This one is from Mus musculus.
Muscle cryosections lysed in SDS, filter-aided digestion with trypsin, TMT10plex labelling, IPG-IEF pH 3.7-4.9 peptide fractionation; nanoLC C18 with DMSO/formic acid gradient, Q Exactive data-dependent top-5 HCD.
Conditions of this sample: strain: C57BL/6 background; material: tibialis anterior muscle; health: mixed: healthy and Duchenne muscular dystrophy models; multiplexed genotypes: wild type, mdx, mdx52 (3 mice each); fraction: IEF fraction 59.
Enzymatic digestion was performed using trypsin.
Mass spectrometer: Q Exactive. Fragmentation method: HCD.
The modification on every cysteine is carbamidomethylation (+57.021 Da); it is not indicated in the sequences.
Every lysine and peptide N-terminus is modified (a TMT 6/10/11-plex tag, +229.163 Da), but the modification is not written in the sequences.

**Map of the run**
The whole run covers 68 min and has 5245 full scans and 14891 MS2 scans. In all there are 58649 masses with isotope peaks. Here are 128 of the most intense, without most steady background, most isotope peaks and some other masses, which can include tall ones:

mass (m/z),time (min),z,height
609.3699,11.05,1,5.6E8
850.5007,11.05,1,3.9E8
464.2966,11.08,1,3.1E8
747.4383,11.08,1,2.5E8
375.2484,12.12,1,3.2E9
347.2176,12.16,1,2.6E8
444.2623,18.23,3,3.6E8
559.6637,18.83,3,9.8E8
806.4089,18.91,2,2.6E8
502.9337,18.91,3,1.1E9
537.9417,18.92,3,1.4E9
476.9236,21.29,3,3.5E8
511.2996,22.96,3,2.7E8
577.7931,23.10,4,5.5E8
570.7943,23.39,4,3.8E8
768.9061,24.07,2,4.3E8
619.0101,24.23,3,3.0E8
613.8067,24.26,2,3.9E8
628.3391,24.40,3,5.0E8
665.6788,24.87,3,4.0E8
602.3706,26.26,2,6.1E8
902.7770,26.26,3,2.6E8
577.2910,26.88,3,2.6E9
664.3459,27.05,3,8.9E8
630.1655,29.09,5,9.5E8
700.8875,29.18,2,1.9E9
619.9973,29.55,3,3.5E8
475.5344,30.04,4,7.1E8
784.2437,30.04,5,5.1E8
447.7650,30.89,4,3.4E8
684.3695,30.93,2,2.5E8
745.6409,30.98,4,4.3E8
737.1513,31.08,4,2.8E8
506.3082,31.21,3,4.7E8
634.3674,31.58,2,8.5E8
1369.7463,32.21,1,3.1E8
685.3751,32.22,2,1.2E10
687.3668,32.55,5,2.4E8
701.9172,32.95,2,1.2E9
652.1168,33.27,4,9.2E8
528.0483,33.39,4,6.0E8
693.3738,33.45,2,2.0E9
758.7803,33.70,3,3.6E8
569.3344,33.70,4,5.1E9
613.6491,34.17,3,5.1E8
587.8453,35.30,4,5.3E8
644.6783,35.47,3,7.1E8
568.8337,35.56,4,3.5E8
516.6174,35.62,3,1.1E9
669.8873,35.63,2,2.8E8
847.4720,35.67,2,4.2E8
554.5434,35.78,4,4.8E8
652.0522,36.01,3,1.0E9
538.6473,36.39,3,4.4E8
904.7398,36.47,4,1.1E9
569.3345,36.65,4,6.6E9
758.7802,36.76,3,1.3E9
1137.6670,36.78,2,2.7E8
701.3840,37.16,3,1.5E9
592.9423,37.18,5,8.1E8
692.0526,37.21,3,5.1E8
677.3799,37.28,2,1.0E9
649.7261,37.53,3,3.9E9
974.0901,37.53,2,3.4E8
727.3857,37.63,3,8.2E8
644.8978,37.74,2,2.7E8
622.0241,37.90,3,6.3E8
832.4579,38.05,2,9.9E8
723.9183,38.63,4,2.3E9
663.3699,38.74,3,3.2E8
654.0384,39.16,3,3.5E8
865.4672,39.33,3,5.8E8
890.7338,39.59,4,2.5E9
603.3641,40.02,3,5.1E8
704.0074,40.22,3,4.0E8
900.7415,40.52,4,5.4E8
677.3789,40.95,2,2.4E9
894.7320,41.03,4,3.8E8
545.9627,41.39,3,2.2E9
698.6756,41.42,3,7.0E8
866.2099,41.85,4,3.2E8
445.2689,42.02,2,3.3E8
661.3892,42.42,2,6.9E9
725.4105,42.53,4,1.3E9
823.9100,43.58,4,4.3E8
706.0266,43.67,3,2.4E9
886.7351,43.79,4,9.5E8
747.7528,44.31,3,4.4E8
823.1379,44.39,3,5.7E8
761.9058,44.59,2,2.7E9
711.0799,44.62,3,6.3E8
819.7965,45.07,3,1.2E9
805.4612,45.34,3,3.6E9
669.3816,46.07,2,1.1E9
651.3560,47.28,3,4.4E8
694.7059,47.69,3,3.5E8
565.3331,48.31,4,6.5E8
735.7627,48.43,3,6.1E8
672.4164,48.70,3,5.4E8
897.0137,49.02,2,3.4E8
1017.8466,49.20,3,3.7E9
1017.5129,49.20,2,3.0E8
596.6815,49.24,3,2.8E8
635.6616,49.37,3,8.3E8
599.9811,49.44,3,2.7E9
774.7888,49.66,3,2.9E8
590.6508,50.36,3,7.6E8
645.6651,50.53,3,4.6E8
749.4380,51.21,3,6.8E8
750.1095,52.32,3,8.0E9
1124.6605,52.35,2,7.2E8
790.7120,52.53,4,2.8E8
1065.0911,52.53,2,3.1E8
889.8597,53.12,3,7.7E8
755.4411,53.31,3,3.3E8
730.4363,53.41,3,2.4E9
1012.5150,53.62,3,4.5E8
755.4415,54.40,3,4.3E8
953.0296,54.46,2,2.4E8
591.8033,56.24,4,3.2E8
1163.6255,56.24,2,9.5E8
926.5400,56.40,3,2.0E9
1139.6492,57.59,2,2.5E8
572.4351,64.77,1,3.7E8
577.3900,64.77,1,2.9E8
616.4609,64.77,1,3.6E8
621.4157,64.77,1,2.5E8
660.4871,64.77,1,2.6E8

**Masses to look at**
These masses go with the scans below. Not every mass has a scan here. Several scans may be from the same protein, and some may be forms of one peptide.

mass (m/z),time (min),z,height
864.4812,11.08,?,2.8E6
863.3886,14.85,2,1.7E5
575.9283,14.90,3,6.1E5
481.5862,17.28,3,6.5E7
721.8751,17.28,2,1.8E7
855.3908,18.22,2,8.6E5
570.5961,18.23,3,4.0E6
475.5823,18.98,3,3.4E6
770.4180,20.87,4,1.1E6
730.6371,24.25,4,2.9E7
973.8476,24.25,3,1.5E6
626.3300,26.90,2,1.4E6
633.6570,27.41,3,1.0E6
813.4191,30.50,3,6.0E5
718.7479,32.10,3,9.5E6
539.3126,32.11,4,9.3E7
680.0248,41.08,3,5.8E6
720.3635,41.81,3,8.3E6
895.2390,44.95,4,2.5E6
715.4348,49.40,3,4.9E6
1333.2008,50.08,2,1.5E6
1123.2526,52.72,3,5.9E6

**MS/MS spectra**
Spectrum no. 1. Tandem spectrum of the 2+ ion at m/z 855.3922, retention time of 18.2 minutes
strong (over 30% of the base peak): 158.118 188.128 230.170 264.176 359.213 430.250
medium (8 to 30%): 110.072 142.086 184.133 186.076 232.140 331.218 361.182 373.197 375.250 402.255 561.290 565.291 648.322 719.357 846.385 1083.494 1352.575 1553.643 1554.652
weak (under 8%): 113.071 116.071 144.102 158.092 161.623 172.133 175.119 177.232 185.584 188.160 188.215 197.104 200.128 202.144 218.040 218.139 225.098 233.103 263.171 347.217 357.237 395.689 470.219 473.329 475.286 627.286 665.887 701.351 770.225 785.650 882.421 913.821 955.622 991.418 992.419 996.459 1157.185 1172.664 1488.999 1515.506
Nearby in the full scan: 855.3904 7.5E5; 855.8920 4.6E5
Potential peptides:
* EAMSAYNSHEEGR, 99%
Peak annotations: 359.21 b1 | 230.17 whole tag | 430.25 b2 | 232.14 y2 | 331.22 a1 | 110.07 immonium H | 361.18 y3 | 648.32 b4 | 719.36 b5 | 1083.49 b8 | 561.29 b3 | 402.26 a2 | 846.39 precursor-H2O(2+) | 175.12 y1 | 882.42 b6 | 996.46 b7 | 627.29 y5 | 701.35 b5-H2O | 991.42 y8 | 158.09 y1-NH3

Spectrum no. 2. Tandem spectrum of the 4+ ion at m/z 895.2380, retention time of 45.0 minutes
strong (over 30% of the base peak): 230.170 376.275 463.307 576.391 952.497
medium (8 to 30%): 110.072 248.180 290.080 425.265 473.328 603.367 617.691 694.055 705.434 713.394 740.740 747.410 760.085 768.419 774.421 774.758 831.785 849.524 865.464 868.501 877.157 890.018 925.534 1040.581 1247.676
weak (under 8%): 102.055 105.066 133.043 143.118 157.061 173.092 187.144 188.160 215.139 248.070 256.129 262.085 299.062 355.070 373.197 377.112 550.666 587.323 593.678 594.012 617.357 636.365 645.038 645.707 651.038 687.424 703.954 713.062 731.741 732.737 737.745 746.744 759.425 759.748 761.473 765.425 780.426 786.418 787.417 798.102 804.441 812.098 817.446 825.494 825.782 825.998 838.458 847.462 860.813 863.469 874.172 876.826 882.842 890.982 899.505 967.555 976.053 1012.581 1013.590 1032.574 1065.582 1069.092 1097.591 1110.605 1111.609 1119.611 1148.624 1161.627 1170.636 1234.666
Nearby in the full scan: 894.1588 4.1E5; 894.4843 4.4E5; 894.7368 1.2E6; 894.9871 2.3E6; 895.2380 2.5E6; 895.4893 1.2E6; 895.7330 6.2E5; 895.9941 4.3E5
Potential peptides:
* FKDSLKNEEATEGTTATLSCELSK at M+2, 99%
Peak annotations: 463.31 y2 | 376.28 y1 | 230.17 whole tag | 576.39 y3 | 952.50 y6 | 425.27 b3(2+) | 705.43 y4 | 865.46 y5 | 694.06 b12(3+) | 1247.68 b17-NH3(2+) | 890.02 b9(2+) | 713.39 b13(3+)+i | 849.52 b3 | 1040.58 b12(2+) | 617.69 b10(3+)+i | 290.08 int CE | 925.53 b10(2+) | 594.01 b9(3+)+i | 248.07 int SC | 651.04 b11(3+) | 687.42 y4-H2O | 713.06 b13(3+) | 826.00 b8(2+)+i | 1069.09 b13(2+) | 780.43 b15(3+) | 746.74 b14(3+) | 617.36 b10(3+) | 187.14 int TL-CO | 976.05 b11(2+) | 133.04 immonium C(cam) | 593.68 b9(3+) | 550.67 b8(3+) | 825.49 b8(2+) | 215.14 int TL | 1110.61 b14-H2O(2+) | 102.06 immonium E | 377.11 int SCE | 173.09 int AT | 1065.58 y7 | 1161.63 b15-NH3(2+) | 262.09 int CE-CO | 1119.61 b14(2+) | 703.95 b6(2+) | 1148.62 y8-H2O

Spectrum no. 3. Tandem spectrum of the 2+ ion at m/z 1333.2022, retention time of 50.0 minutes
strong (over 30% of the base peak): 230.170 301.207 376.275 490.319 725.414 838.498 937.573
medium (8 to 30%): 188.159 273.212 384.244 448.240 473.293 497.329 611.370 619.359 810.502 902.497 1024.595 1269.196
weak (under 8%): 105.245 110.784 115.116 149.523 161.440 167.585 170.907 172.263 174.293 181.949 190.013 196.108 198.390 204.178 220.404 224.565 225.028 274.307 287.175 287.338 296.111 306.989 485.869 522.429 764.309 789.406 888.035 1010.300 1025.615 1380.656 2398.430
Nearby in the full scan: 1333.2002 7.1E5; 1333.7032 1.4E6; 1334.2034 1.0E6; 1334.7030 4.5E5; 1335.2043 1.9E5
Potential peptides:
* AM[Oxidation]LNNLVSPSSGQM[Oxidation]ELLENK, 90%
Peak annotations: 230.17 whole tag | 838.50 b6-CH4SO | 490.32 y2 | 301.21 b1 | 725.41 b5-CH4SO | 376.28 y1 | 619.36 y3 | 273.21 a1 | 902.50 b6 | 384.24 b2-CH4SO | 611.37 b4-CH4SO | 1024.60 b8-CH4SO | 497.33 b3-CH4SO | 473.29 y2-NH3 | 448.24 b2 | 789.41 b5

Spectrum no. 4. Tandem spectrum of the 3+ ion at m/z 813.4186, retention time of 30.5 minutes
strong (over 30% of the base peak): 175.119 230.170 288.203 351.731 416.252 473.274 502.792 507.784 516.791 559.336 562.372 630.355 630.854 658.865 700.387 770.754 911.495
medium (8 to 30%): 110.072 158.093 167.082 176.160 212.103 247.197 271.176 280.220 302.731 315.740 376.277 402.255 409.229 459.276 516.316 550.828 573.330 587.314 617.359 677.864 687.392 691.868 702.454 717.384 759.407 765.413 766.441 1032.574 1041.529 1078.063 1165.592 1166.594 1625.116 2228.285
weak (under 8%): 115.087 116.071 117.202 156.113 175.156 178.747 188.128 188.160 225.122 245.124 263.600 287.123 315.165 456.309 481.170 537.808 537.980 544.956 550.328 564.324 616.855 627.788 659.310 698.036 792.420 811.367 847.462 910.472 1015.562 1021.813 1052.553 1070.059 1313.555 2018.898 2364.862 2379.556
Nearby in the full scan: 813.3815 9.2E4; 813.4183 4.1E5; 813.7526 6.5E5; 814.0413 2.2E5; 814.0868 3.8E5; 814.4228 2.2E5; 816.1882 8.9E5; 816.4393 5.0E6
Potential peptides:
* KDENSINGM[Oxidation]PNM[Oxidation]TVELR, 99%
Peak annotations: 351.73 b2(2+) | 911.50 y8-CH4SO | 288.20 y2 | 230.17 whole tag | 516.79 b5(2+) | 658.87 b8(2+) | 507.78 b5-H2O(2+) | 175.12 y1 | 630.85 b7(2+)+i | 473.27 b4(2+) | 630.36 b7(2+) | 416.25 b3(2+) | 158.09 y1-NH3 | 573.33 b6(2+) | 516.32 y4 | 617.36 y5 | 271.18 y2-NH3 | 702.45 b2 | 1032.57 b5 | 564.32 b6-H2O(2+) | 315.17 int NSI

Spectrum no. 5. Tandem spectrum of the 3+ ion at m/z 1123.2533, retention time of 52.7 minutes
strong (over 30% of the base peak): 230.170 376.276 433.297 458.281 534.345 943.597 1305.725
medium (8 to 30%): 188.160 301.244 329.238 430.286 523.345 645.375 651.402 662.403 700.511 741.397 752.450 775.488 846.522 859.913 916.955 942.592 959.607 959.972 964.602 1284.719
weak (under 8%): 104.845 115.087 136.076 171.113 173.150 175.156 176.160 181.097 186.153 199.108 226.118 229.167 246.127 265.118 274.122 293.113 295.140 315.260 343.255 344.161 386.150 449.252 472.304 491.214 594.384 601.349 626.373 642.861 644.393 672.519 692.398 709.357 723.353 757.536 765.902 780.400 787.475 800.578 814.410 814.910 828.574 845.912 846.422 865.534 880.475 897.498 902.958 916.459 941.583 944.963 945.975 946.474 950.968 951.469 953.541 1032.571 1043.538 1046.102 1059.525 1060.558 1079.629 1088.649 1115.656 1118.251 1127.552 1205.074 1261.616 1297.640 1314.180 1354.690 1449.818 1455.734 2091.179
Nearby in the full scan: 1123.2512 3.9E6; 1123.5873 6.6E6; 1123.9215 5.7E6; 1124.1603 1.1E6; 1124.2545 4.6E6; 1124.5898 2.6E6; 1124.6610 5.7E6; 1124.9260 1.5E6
Potential peptides:
* VEPADRYPQCLCLSPTYELALQTGK, 99%
Peak annotations: 230.17 whole tag | 534.35 y3 | 458.28 b2 | 433.30 y2 | 376.28 y1 | 329.24 b1 | 662.40 y4 | 775.49 y5 | 301.24 a1 | 741.40 b5 | 846.52 y6 | 859.91 b12(2+) | 430.29 a2 | 959.97 b14(2+) | 959.61 y7 | 645.38 y4-NH3 | 916.96 b13(2+)+i | 136.08 immonium Y | 491.21 int PTYE | 644.39 y4-H2O | 1449.82 y11 | 951.47 b14-H2O(2+)+i | 1043.54 b7-NH3 | 449.25 b6(2+) | 916.46 b13(2+) | 181.10 int PT-H2O | 1205.07 b18(2+) | 723.35 b10(2+) | 950.97 b14-H2O(2+) | 226.12 int PQ | 1088.65 y8 | 293.11 int YE | 199.11 int PT | 897.50 b6 | 1455.73 y23(2+) | 626.37 b4 | 1261.62 b19(2+) | 386.15 int PQC | 246.13 int CL-CO | 880.48 b6-NH3 | 274.12 int CL | 1032.57 a7 | 171.11 int PT-CO | 1060.56 b7 | 1314.18 y20(2+) | 265.12 int TY

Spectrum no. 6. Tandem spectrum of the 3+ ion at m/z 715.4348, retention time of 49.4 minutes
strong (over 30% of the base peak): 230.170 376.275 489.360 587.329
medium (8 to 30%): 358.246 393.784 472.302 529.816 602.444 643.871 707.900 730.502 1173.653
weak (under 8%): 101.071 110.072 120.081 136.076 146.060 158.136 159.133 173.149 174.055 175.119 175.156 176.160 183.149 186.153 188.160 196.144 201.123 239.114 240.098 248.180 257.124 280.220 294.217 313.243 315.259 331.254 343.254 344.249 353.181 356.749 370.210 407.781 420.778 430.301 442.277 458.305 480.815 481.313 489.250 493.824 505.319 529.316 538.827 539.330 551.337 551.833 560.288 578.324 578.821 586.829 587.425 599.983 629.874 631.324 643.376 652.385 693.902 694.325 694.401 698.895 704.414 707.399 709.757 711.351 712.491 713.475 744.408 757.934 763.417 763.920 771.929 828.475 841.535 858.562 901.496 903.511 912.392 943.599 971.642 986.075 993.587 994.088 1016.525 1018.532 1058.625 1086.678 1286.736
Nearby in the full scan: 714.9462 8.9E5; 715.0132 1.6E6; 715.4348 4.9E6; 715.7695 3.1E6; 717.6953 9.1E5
Potential peptides:
* KQVEDDIQQLLK, 99%
Peak annotations: 587.33 b6(2+) | 230.17 whole tag | 376.28 y1 | 489.36 y2 | 529.82 b5(2+) | 602.44 y3 | 707.90 b8(2+) | 358.25 b2(2+) | 643.87 b7(2+) | 472.30 b4(2+) | 1173.65 b6 | 730.50 y4 | 771.93 b9(2+) | 407.78 b3(2+) | 713.48 y4-NH3 | 587.43 b1 | 841.54 y5-NH3 | 101.07 immonium Q | 858.56 y5 | 578.82 b6-NH3(2+) | 578.32 b6-H2O(2+) | 971.64 y6 | 712.49 y4-H2O | 1058.63 b5 | 257.12 int QQ | 294.22 b1(2+) | 1086.68 y7 | 763.92 b9-NH3(2+)+i | 1286.74 b7 | 828.48 b10(2+) | 763.42 b9-NH3(2+) | 709.76 precursor-NH3(3+) | 370.21 int IQQ | 943.60 b4 | 698.90 b8-H2O(2+)

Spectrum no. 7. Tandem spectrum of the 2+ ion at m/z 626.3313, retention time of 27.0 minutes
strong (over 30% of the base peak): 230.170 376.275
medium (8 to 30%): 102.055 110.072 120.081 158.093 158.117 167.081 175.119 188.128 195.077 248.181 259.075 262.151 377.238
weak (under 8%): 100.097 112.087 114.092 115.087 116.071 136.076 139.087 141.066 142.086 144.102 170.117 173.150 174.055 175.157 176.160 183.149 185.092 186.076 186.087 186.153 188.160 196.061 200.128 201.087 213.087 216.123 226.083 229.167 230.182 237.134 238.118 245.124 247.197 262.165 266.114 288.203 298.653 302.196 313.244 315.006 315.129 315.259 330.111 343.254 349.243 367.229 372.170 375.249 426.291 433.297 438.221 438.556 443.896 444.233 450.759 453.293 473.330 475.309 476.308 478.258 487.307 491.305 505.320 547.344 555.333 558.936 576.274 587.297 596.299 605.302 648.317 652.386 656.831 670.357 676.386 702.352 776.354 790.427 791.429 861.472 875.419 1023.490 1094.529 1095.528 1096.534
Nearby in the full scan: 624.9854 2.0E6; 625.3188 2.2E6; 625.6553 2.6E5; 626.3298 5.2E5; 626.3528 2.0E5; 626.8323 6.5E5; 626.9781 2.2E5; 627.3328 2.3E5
Potential peptides:
* FVAENAESR, 99%
Peak annotations: 230.17 whole tag | 262.15 y2 | 175.12 y1 | 158.09 y1-NH3 | 102.06 immonium E | 377.24 b1 | 120.08 immonium F | 547.34 b3 | 112.09 immonium R-NH3 | 676.39 b4 | 576.27 y5 | 476.31 b2 | 349.24 a1 | 861.47 b6 | 790.43 b5 | 245.12 y2-NH3 | 776.35 y7 | 875.42 y8

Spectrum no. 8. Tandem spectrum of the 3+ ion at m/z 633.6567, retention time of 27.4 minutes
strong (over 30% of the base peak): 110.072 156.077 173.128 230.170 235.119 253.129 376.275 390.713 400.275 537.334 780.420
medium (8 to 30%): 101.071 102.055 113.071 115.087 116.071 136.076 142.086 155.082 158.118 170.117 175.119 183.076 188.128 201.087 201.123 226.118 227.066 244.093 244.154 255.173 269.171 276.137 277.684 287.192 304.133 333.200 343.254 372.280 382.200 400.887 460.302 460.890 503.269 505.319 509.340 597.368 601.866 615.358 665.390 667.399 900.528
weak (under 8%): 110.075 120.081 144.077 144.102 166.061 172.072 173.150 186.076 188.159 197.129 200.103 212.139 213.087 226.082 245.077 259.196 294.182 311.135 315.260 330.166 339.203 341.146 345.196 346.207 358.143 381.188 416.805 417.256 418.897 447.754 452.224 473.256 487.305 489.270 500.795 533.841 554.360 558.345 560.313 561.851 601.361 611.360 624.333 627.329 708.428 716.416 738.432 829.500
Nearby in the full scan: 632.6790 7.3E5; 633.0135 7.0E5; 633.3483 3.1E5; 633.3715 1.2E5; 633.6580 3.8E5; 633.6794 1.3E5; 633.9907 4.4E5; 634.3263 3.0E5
Potential peptides:
* GIHQDPQLEAEAGAPH, 99%
Peak annotations: 110.07 immonium H | 235.12 y2-H2O | 230.17 whole tag | 253.13 y2 | 390.71 b5(2+) | 156.08 y1 | 400.28 b2 | 780.42 b5 | 537.33 b3 | 226.12 int GAP | 503.27 b7(2+) | 372.28 a2 | 101.07 immonium Q | 287.19 b1 | 333.20 b4(2+) | 509.34 a3 | 665.39 b4 | 102.06 immonium E | 269.17 b3(2+) | 382.20 b5-NH3(2+) | 200.10 int AGA | 624.33 b9(2+) | 339.20 int PQL | 259.20 a1 | 381.19 y4 | 341.15 int QDP | 452.22 y5

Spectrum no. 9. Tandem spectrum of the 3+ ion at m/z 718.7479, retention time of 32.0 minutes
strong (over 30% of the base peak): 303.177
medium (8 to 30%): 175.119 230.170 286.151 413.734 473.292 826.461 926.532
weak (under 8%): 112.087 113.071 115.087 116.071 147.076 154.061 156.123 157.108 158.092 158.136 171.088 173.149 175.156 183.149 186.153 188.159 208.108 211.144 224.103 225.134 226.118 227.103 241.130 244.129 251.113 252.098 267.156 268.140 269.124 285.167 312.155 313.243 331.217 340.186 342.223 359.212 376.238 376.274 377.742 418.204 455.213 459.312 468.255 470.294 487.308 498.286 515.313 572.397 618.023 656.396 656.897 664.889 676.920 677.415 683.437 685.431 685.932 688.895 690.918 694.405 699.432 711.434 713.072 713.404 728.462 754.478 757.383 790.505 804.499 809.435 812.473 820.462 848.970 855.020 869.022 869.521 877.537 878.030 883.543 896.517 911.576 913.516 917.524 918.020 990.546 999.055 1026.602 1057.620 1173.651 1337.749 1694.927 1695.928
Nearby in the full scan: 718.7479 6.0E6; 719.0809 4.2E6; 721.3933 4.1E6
Potential peptides:
* ERPVDITKPLEDQR, 99%
Peak annotations: 303.18 y2 | 230.17 whole tag | 826.46 b5 | 286.15 y2-NH3 | 926.53 b12(2+) | 175.12 y1 | 413.73 b5(2+) | 285.17 y2-H2O | 809.44 b5-NH3 | 515.31 b2 | 157.11 y1-H2O | 359.21 b1 | 757.38 y6 | 699.43 b8(2+) | 498.29 b2-NH3 | 112.09 immonium R-NH3 | 918.02 b12-NH3(2+) | 158.09 y1-NH3 | 664.89 y9(2+) | 713.40 y10-H2O(2+) | 869.52 b11(2+)+i | 418.20 y3 | 713.07 precursor-NH3(3+) | 572.40 int ITK | 331.22 a1 | 455.21 int PLED | 183.15 int PL-CO | 869.02 b11(2+) | 211.14 int PL | 804.50 b10(2+) | 690.92 b8-NH3(2+) | 711.43 b4 | 883.54 int PVDITK | 820.46 y12(2+) | 917.52 b12-H2O(2+) | 312.16 int PVD | 340.19 int PLE | 683.44 a4 | 694.41 b4-NH3 | 468.26 int RPVD | 459.31 int TK

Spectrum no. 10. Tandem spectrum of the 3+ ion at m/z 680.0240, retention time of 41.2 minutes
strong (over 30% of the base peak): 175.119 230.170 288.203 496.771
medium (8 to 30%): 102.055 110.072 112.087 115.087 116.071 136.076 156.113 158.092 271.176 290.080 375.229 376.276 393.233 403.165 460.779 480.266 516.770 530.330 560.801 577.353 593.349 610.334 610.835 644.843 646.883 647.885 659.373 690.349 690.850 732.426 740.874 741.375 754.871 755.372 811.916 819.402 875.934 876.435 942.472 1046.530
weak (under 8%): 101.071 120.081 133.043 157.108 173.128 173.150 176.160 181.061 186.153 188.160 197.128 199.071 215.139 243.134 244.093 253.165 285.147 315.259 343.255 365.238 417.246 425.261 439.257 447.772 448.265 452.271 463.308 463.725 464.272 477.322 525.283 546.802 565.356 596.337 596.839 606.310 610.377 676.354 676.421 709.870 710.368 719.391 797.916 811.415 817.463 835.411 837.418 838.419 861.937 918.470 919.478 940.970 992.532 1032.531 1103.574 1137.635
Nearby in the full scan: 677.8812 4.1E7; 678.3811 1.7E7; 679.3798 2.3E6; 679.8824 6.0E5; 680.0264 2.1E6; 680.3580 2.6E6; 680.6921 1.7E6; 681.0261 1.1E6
Potential peptides:
* YSLRQDGAVCELEIR, 99%
Peak annotations: 288.20 y2 | 175.12 y1 | 496.77 b6(2+) | 230.17 whole tag | 755.37 b11(2+)+i | 754.87 b11(2+) | 1046.53 y9 | 480.27 b2 | 530.33 y4 | 158.09 y1-NH3 | 819.40 y6 | 375.23 b4(2+) | 876.44 b13(2+)+i | 690.85 b10(2+)+i | 290.08 int CE | 610.84 b9(2+)+i | 271.18 y2-NH3 | 690.35 b10(2+) | 593.35 b3 | 112.09 immonium R-NH3 | 732.43 b4-NH3 | 102.06 immonium E | 560.80 b8(2+) | 393.23 b1 | 516.77 b7-NH3(2+) | 136.08 immonium Y | 659.37 y5 | 610.33 b9(2+) | 875.93 b13(2+) | 811.92 b12(2+)+i | 403.17 int CEL | 811.42 b12(2+) | 919.48 y7+i | 215.14 int EL-CO | 918.47 y7 | 133.04 immonium C(cam) | 565.36 a3 | 157.11 y1-H2O | 1103.57 b8-NH3 | 525.28 b7(2+) | 243.13 int EL | 417.25 y3 | 244.09 int QD | 439.26 b5(2+) | 365.24 a1 | 992.53 b6 | 1032.53 b7-NH3 | 452.27 a2 | 101.07 immonium Q

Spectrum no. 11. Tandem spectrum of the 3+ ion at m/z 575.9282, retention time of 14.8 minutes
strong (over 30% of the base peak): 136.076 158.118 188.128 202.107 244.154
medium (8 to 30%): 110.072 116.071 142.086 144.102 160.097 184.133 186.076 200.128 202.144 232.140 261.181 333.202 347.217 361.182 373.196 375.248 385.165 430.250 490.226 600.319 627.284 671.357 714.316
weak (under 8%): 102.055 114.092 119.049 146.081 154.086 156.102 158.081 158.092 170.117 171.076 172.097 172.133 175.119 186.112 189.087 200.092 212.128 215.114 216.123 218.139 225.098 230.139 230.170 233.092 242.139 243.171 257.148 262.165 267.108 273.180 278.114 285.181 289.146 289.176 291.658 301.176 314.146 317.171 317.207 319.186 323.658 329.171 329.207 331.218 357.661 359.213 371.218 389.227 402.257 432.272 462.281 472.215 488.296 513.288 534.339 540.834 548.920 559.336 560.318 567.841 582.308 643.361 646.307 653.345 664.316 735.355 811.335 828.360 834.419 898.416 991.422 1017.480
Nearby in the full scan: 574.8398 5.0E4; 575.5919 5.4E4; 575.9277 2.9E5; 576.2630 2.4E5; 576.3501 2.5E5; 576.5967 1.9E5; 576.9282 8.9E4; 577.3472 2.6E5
Compared with scan 1, this peptide measures about 15.99 Da heavier. Recurring here: scan 1's b1, b2, y1, y2, y3, y5 and y8. Moved by the same mass: that scan's b4 to 664.32, b5 to 735.36, b6 to 898.42.
Potential peptides:
* EAM[Oxidation]SAYNSHEEGR, 99%
Peak annotations: 136.08 immonium Y | 232.14 y2 | 430.25 b2 | 110.07 immonium H | 671.36 b5-CH4SO | 600.32 b4-CH4SO | 490.23 y4 | 361.18 y3 | 714.32 y6 | 627.28 y5 | 513.29 b3-CH4SO | 314.15 y5(2+) | 359.21 b1 | 664.32 b4 | 828.36 y7 | 646.31 b4-H2O | 230.17 whole tag | 175.12 y1 | 735.36 b5 | 991.42 y8 | 331.22 a1 | 158.09 y1-NH3 | 472.22 y4-H2O | 357.66 y6(2+) | 834.42 b6-CH4SO | 402.26 a2 | 102.06 immonium E | 215.11 y2-NH3 | 811.34 y7-NH3 | 898.42 b6

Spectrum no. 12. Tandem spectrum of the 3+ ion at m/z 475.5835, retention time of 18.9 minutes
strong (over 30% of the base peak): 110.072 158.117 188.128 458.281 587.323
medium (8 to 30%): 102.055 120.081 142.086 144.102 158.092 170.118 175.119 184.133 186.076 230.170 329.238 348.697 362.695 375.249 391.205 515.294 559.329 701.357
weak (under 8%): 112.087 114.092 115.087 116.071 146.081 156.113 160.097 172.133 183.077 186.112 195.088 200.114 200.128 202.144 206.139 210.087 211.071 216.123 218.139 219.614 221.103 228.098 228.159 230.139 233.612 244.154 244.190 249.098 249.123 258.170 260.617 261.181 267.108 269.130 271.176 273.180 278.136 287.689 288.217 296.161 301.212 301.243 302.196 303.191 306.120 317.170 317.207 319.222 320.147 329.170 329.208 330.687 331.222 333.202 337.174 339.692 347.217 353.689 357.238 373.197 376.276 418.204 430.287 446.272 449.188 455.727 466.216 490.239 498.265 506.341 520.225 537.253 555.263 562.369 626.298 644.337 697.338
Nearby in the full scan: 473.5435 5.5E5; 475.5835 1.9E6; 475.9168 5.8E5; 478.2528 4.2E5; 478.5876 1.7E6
Potential peptides:
* VEEHGES[Dehydrated]SALR, 90%
Peak annotations: 110.07 immonium H | 587.32 b3 | 458.28 b2 | 175.12 y1 | 515.29 y5 | 362.70 b4(2+) | 230.17 whole tag | 559.33 a3 | 329.24 b1 | 102.06 immonium E | 701.36 y7 | 158.09 y1-NH3 | 391.21 b5(2+) | 301.24 a1 | 430.29 a2 | 271.18 y2-NH3 | 353.69 b4-H2O(2+) | 249.10 int EH-H2O | 195.09 int HG | 446.27 y4 | 267.11 int EH | 644.34 y6 | 112.09 immonium R-NH3 | 498.27 y5-NH3 | 228.10 int S[Dehydrated]SA | 210.09 int S[Dehydrated]SA-H2O | 490.24 b7(2+) | 455.73 b6(2+)

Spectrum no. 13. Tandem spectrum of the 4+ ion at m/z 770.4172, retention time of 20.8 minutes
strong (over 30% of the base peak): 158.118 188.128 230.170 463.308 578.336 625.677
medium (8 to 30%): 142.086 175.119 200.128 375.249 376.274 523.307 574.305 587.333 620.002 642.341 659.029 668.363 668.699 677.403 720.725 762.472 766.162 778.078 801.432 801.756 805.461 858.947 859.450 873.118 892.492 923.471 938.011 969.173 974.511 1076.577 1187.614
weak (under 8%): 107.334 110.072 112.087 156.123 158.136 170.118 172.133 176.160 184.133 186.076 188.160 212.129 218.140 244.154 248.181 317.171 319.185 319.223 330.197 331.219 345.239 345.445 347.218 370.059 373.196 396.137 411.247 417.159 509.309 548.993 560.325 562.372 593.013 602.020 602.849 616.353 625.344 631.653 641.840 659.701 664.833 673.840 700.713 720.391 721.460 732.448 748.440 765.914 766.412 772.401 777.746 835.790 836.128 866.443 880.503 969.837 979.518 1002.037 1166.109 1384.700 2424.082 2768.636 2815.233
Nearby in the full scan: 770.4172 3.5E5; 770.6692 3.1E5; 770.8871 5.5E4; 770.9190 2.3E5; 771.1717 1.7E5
Potential peptides:
* TNENKGQGKDDQPSSGAVDSK, 99%
Peak annotations: 625.68 b11(3+) | 463.31 y2 | 230.17 whole tag | 578.34 y3 | 668.70 b12(3+)+i | 376.27 y1 | 938.01 b11(2+) | 587.33 b10(3+) | 1076.58 y9 | 677.40 y4 | 668.36 b12(3+) | 892.49 y7 | 1187.61 y10-NH3 | 805.46 y6 | 778.08 b16(3+)+i | 523.31 b5(2+) | 574.31 b3 | 766.16 precursor-NH3(4+) | 836.13 y18(3+)+i | 766.41 precursor-NH3(4+)+i | 880.50 b10(2+) | 748.44 y5 | 765.91 precursor-H2O(4+) | 777.75 b16(3+) | 548.99 b9(3+) | 1002.04 b12(2+) | 560.33 y3-H2O | 979.52 y8 | 1166.11 b16(2+) | 331.22 b1 | 835.79 y18(3+) | 330.20 y4-H2O(2+) | 700.71 b13(3+)

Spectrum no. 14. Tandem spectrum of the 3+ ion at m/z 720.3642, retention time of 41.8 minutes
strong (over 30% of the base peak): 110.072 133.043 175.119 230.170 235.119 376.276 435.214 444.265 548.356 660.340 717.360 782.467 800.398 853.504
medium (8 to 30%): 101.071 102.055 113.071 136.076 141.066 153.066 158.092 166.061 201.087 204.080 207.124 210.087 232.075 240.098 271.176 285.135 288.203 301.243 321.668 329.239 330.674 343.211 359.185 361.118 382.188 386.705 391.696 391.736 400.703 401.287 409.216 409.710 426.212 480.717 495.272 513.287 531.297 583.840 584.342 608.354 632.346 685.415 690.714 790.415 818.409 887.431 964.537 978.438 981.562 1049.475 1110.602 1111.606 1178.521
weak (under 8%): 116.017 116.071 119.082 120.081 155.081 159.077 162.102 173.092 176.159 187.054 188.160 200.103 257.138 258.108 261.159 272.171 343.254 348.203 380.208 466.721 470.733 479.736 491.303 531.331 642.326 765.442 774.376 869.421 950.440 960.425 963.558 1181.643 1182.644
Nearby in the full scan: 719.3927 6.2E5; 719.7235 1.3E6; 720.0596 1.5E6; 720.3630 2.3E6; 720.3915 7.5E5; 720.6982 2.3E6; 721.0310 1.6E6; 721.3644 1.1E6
Potential peptides:
* VDSEGTCAEQAPHFLLR, 99%
Peak annotations: 782.47 y6 | 230.17 whole tag | 235.12 int PH | 548.36 y4 | 444.27 b2 | 175.12 y1 | 660.34 b4 | 717.36 b5 | 110.07 immonium H | 133.04 immonium C(cam) | 853.50 y7 | 800.40 b6-H2O | 343.21 y5(2+) | 531.30 b3 | 818.41 b6 | 329.24 b1 | 685.42 y5 | 201.09 int AE | 981.56 y8 | 978.44 b7 | 102.06 immonium E | 240.10 int EQ-H2O | 401.29 y3 | 101.07 immonium Q | 207.12 int PH-CO | 790.42 a6 | 632.35 a4 | 288.20 y2 | 285.14 int HF | 964.54 y8-NH3 | 158.09 y1-NH3 | 1178.52 b9 | 391.74 y6(2+) | 141.07 int GT-H2O | 1049.48 b8 | 513.29 b3-H2O | 608.35 int PHFLL | 382.19 int PHF | 232.08 int CA | 361.12 int CAE | 495.27 int PHFL | 204.08 int CA-CO | 1111.61 y9+i | 301.24 a1 | 1110.60 y9 | 271.18 y2-NH3 | 950.44 a7 | 1182.64 y10+i | 173.09 int AE-CO | 258.11 int EQ | 642.33 b4-H2O | 257.14 int HF-CO | 1181.64 y10 | 120.08 immonium F | 960.43 b7-H2O | 261.16 int FL | 531.33 y4-NH3 | 765.44 y6-NH3 | 159.08 int GT | 200.10 int QA

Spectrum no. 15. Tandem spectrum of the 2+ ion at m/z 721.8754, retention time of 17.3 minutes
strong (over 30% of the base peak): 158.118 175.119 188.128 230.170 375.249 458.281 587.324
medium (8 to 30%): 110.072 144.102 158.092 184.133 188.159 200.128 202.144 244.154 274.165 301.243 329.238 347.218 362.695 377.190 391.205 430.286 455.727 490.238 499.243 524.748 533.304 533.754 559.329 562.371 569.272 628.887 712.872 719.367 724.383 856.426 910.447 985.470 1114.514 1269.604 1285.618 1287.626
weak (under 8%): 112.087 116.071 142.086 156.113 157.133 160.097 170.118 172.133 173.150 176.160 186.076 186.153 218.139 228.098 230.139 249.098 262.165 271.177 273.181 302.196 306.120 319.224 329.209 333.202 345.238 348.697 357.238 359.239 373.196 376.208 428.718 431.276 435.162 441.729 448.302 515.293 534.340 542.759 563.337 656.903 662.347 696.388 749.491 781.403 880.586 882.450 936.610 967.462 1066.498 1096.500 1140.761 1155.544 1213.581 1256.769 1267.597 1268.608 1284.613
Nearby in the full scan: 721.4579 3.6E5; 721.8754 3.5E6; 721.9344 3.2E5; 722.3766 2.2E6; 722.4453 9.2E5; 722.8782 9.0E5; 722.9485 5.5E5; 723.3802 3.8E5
Relative to scan 12, this peptide measures about 18.01 Da heavier. The peaks in common include that scan's b1, b2, b3, b5(2+), b6(2+) and y1. Shifted by that mass, divided by the ion's charge: that scan's b7(2+) to 499.24, y5 to 533.30, y6 to 662.35, y7 to 719.37.
Potential peptides:
* VEEHGESSALR, 99%
Peak annotations: 230.17 whole tag | 175.12 y1 | 458.28 b2 | 587.32 b3 | 856.43 y8 | 301.24 a1 | 329.24 b1 | 533.30 y5 | 455.73 b6(2+) | 533.75 b8-H2O(2+) | 569.27 b9-H2O(2+) | 1114.51 y10 | 110.07 immonium H | 391.21 b5(2+) | 719.37 y7 | 724.38 b4 | 559.33 a3 | 158.09 y1-NH3 | 985.47 y9 | 490.24 b7-H2O(2+) | 430.29 a2 | 712.87 precursor-H2O(2+) | 910.45 b6 | 499.24 b7(2+) | 696.39 a4 | 542.76 b8(2+) | 271.18 y2-NH3 | 359.24 y3 | 781.40 b5 | 882.45 a6 | 1066.50 b8-H2O | 1155.54 b9 | 112.09 immonium R-NH3 | 1096.50 y10-H2O | 428.72 y8(2+) | 515.29 y5-H2O | 967.46 y9-H2O | 662.35 y6

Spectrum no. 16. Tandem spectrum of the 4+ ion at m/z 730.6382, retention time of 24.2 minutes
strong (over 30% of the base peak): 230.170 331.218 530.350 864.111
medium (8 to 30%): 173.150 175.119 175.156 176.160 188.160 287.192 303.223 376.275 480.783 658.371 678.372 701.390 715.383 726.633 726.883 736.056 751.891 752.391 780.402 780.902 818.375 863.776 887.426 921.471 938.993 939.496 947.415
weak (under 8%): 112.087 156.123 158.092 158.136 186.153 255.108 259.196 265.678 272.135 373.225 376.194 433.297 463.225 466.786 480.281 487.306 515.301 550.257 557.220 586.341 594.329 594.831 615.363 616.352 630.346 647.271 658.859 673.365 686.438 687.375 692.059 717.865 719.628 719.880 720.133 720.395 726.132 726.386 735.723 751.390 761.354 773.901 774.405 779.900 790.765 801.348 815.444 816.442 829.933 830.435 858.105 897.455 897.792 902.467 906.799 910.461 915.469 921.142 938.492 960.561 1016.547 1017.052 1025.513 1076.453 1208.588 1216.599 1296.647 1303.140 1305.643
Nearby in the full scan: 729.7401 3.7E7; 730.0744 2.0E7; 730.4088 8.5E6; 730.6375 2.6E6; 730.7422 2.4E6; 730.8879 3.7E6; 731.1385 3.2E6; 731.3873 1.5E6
Potential peptides:
* TPSAEGDKELKEEGPNSSSNR, 99%
Peak annotations: 230.17 whole tag | 331.22 b1 | 864.11 y20(3+)+i | 303.22 a1 | 818.38 y8 | 678.37 y14(3+) | 175.12 y1 | 887.43 b7 | 863.78 y20(3+) | 701.39 b13(3+) | 715.38 b5 | 726.63 precursor-NH3(4+)+i | 726.88 precursor-NH3(4+)+2i | 947.42 y9 | 658.37 b12(3+) | 761.35 y7 | 1017.05 y14(2+) | 774.41 y12(2+)+i | 726.39 precursor-NH3(4+) | 773.90 y12(2+) | 687.38 b9(2+) | 616.35 int KEE | 158.09 y1-NH3 | 720.40 b14(3+) | 557.22 int PSAEGD | 586.34 b4 | 615.36 b11(3+) | 112.09 immonium R-NH3 | 1076.45 y10 | 550.26 y5 | 726.13 precursor-H2O(4+) | 790.77 b16(3+) | 272.14 y2-NH3 | 463.23 y4 | 376.19 y3 | 801.35 y8-NH3 | 515.30 b3 | 647.27 y6-NH3 | 735.72 y16(3+) | 487.31 a3

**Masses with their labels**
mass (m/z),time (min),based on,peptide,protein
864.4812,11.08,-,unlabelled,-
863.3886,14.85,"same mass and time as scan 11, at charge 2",EAM[Oxidation]SAYNSHEEGR,Agl
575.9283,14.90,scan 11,EAM[Oxidation]SAYNSHEEGR,Agl
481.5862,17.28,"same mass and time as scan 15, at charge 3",VEEHGESSALR,Obscn
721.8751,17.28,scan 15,VEEHGESSALR,Obscn
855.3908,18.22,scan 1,EAMSAYNSHEEGR,Agl
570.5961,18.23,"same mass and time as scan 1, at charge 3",EAMSAYNSHEEGR,Agl
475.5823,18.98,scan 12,VEEHGES[Dehydrated]SALR,Obscn
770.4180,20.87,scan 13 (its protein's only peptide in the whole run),TNENKGQGKDDQPSSGAVDSK,Arhgap18 (rests on one peptide)
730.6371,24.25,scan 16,TPSAEGDKELKEEGPNSSSNR,Tacc2
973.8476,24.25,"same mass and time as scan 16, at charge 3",TPSAEGDKELKEEGPNSSSNR,Tacc2
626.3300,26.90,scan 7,FVAENAESR,Obscn
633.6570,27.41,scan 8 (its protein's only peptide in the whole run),GIHQDPQLEAEAGAPH,Limch1 (rests on one peptide)
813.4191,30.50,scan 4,KDENSINGM[Oxidation]PNM[Oxidation]TVELR,Agl
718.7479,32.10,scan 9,ERPVDITKPLEDQR,Obscn
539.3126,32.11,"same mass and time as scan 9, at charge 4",ERPVDITKPLEDQR,Obscn
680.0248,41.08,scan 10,YSLRQDGAVCELEIR,Obscn
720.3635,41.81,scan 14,VDSEGTCAEQAPHFLLR,Obscn
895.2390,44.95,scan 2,FKDSLKNEEATEGTTATLSCELSK at M+2,Obscn
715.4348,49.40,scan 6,KQVEDDIQQLLK,Psmc2
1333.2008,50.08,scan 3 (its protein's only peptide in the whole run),AM[Oxidation]LNNLVSPSSGQM[Oxidation]ELLENK,Htatip2 (rests on one peptide)
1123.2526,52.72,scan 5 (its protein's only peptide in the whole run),VEPADRYPQCLCLSPTYELALQTGK,Ddx19a (rests on one peptide)

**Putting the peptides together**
- Scans 1, 4 and 11: 2 peptides of Glycogen debranching enzyme (Agl, F8VPN4). These scans cover residues 579-591 and 791-807 of its 1532 residues.
- Scans 2, 7, 9, 10, 12, 14 and 15: 6 peptides of Obscurin (Obscn, A2AAJ9). These scans cover residues 98-114, 159-169, 2704-2712, 3256-3269, 3884-3907 and 4791-4805 of its 8886 residues.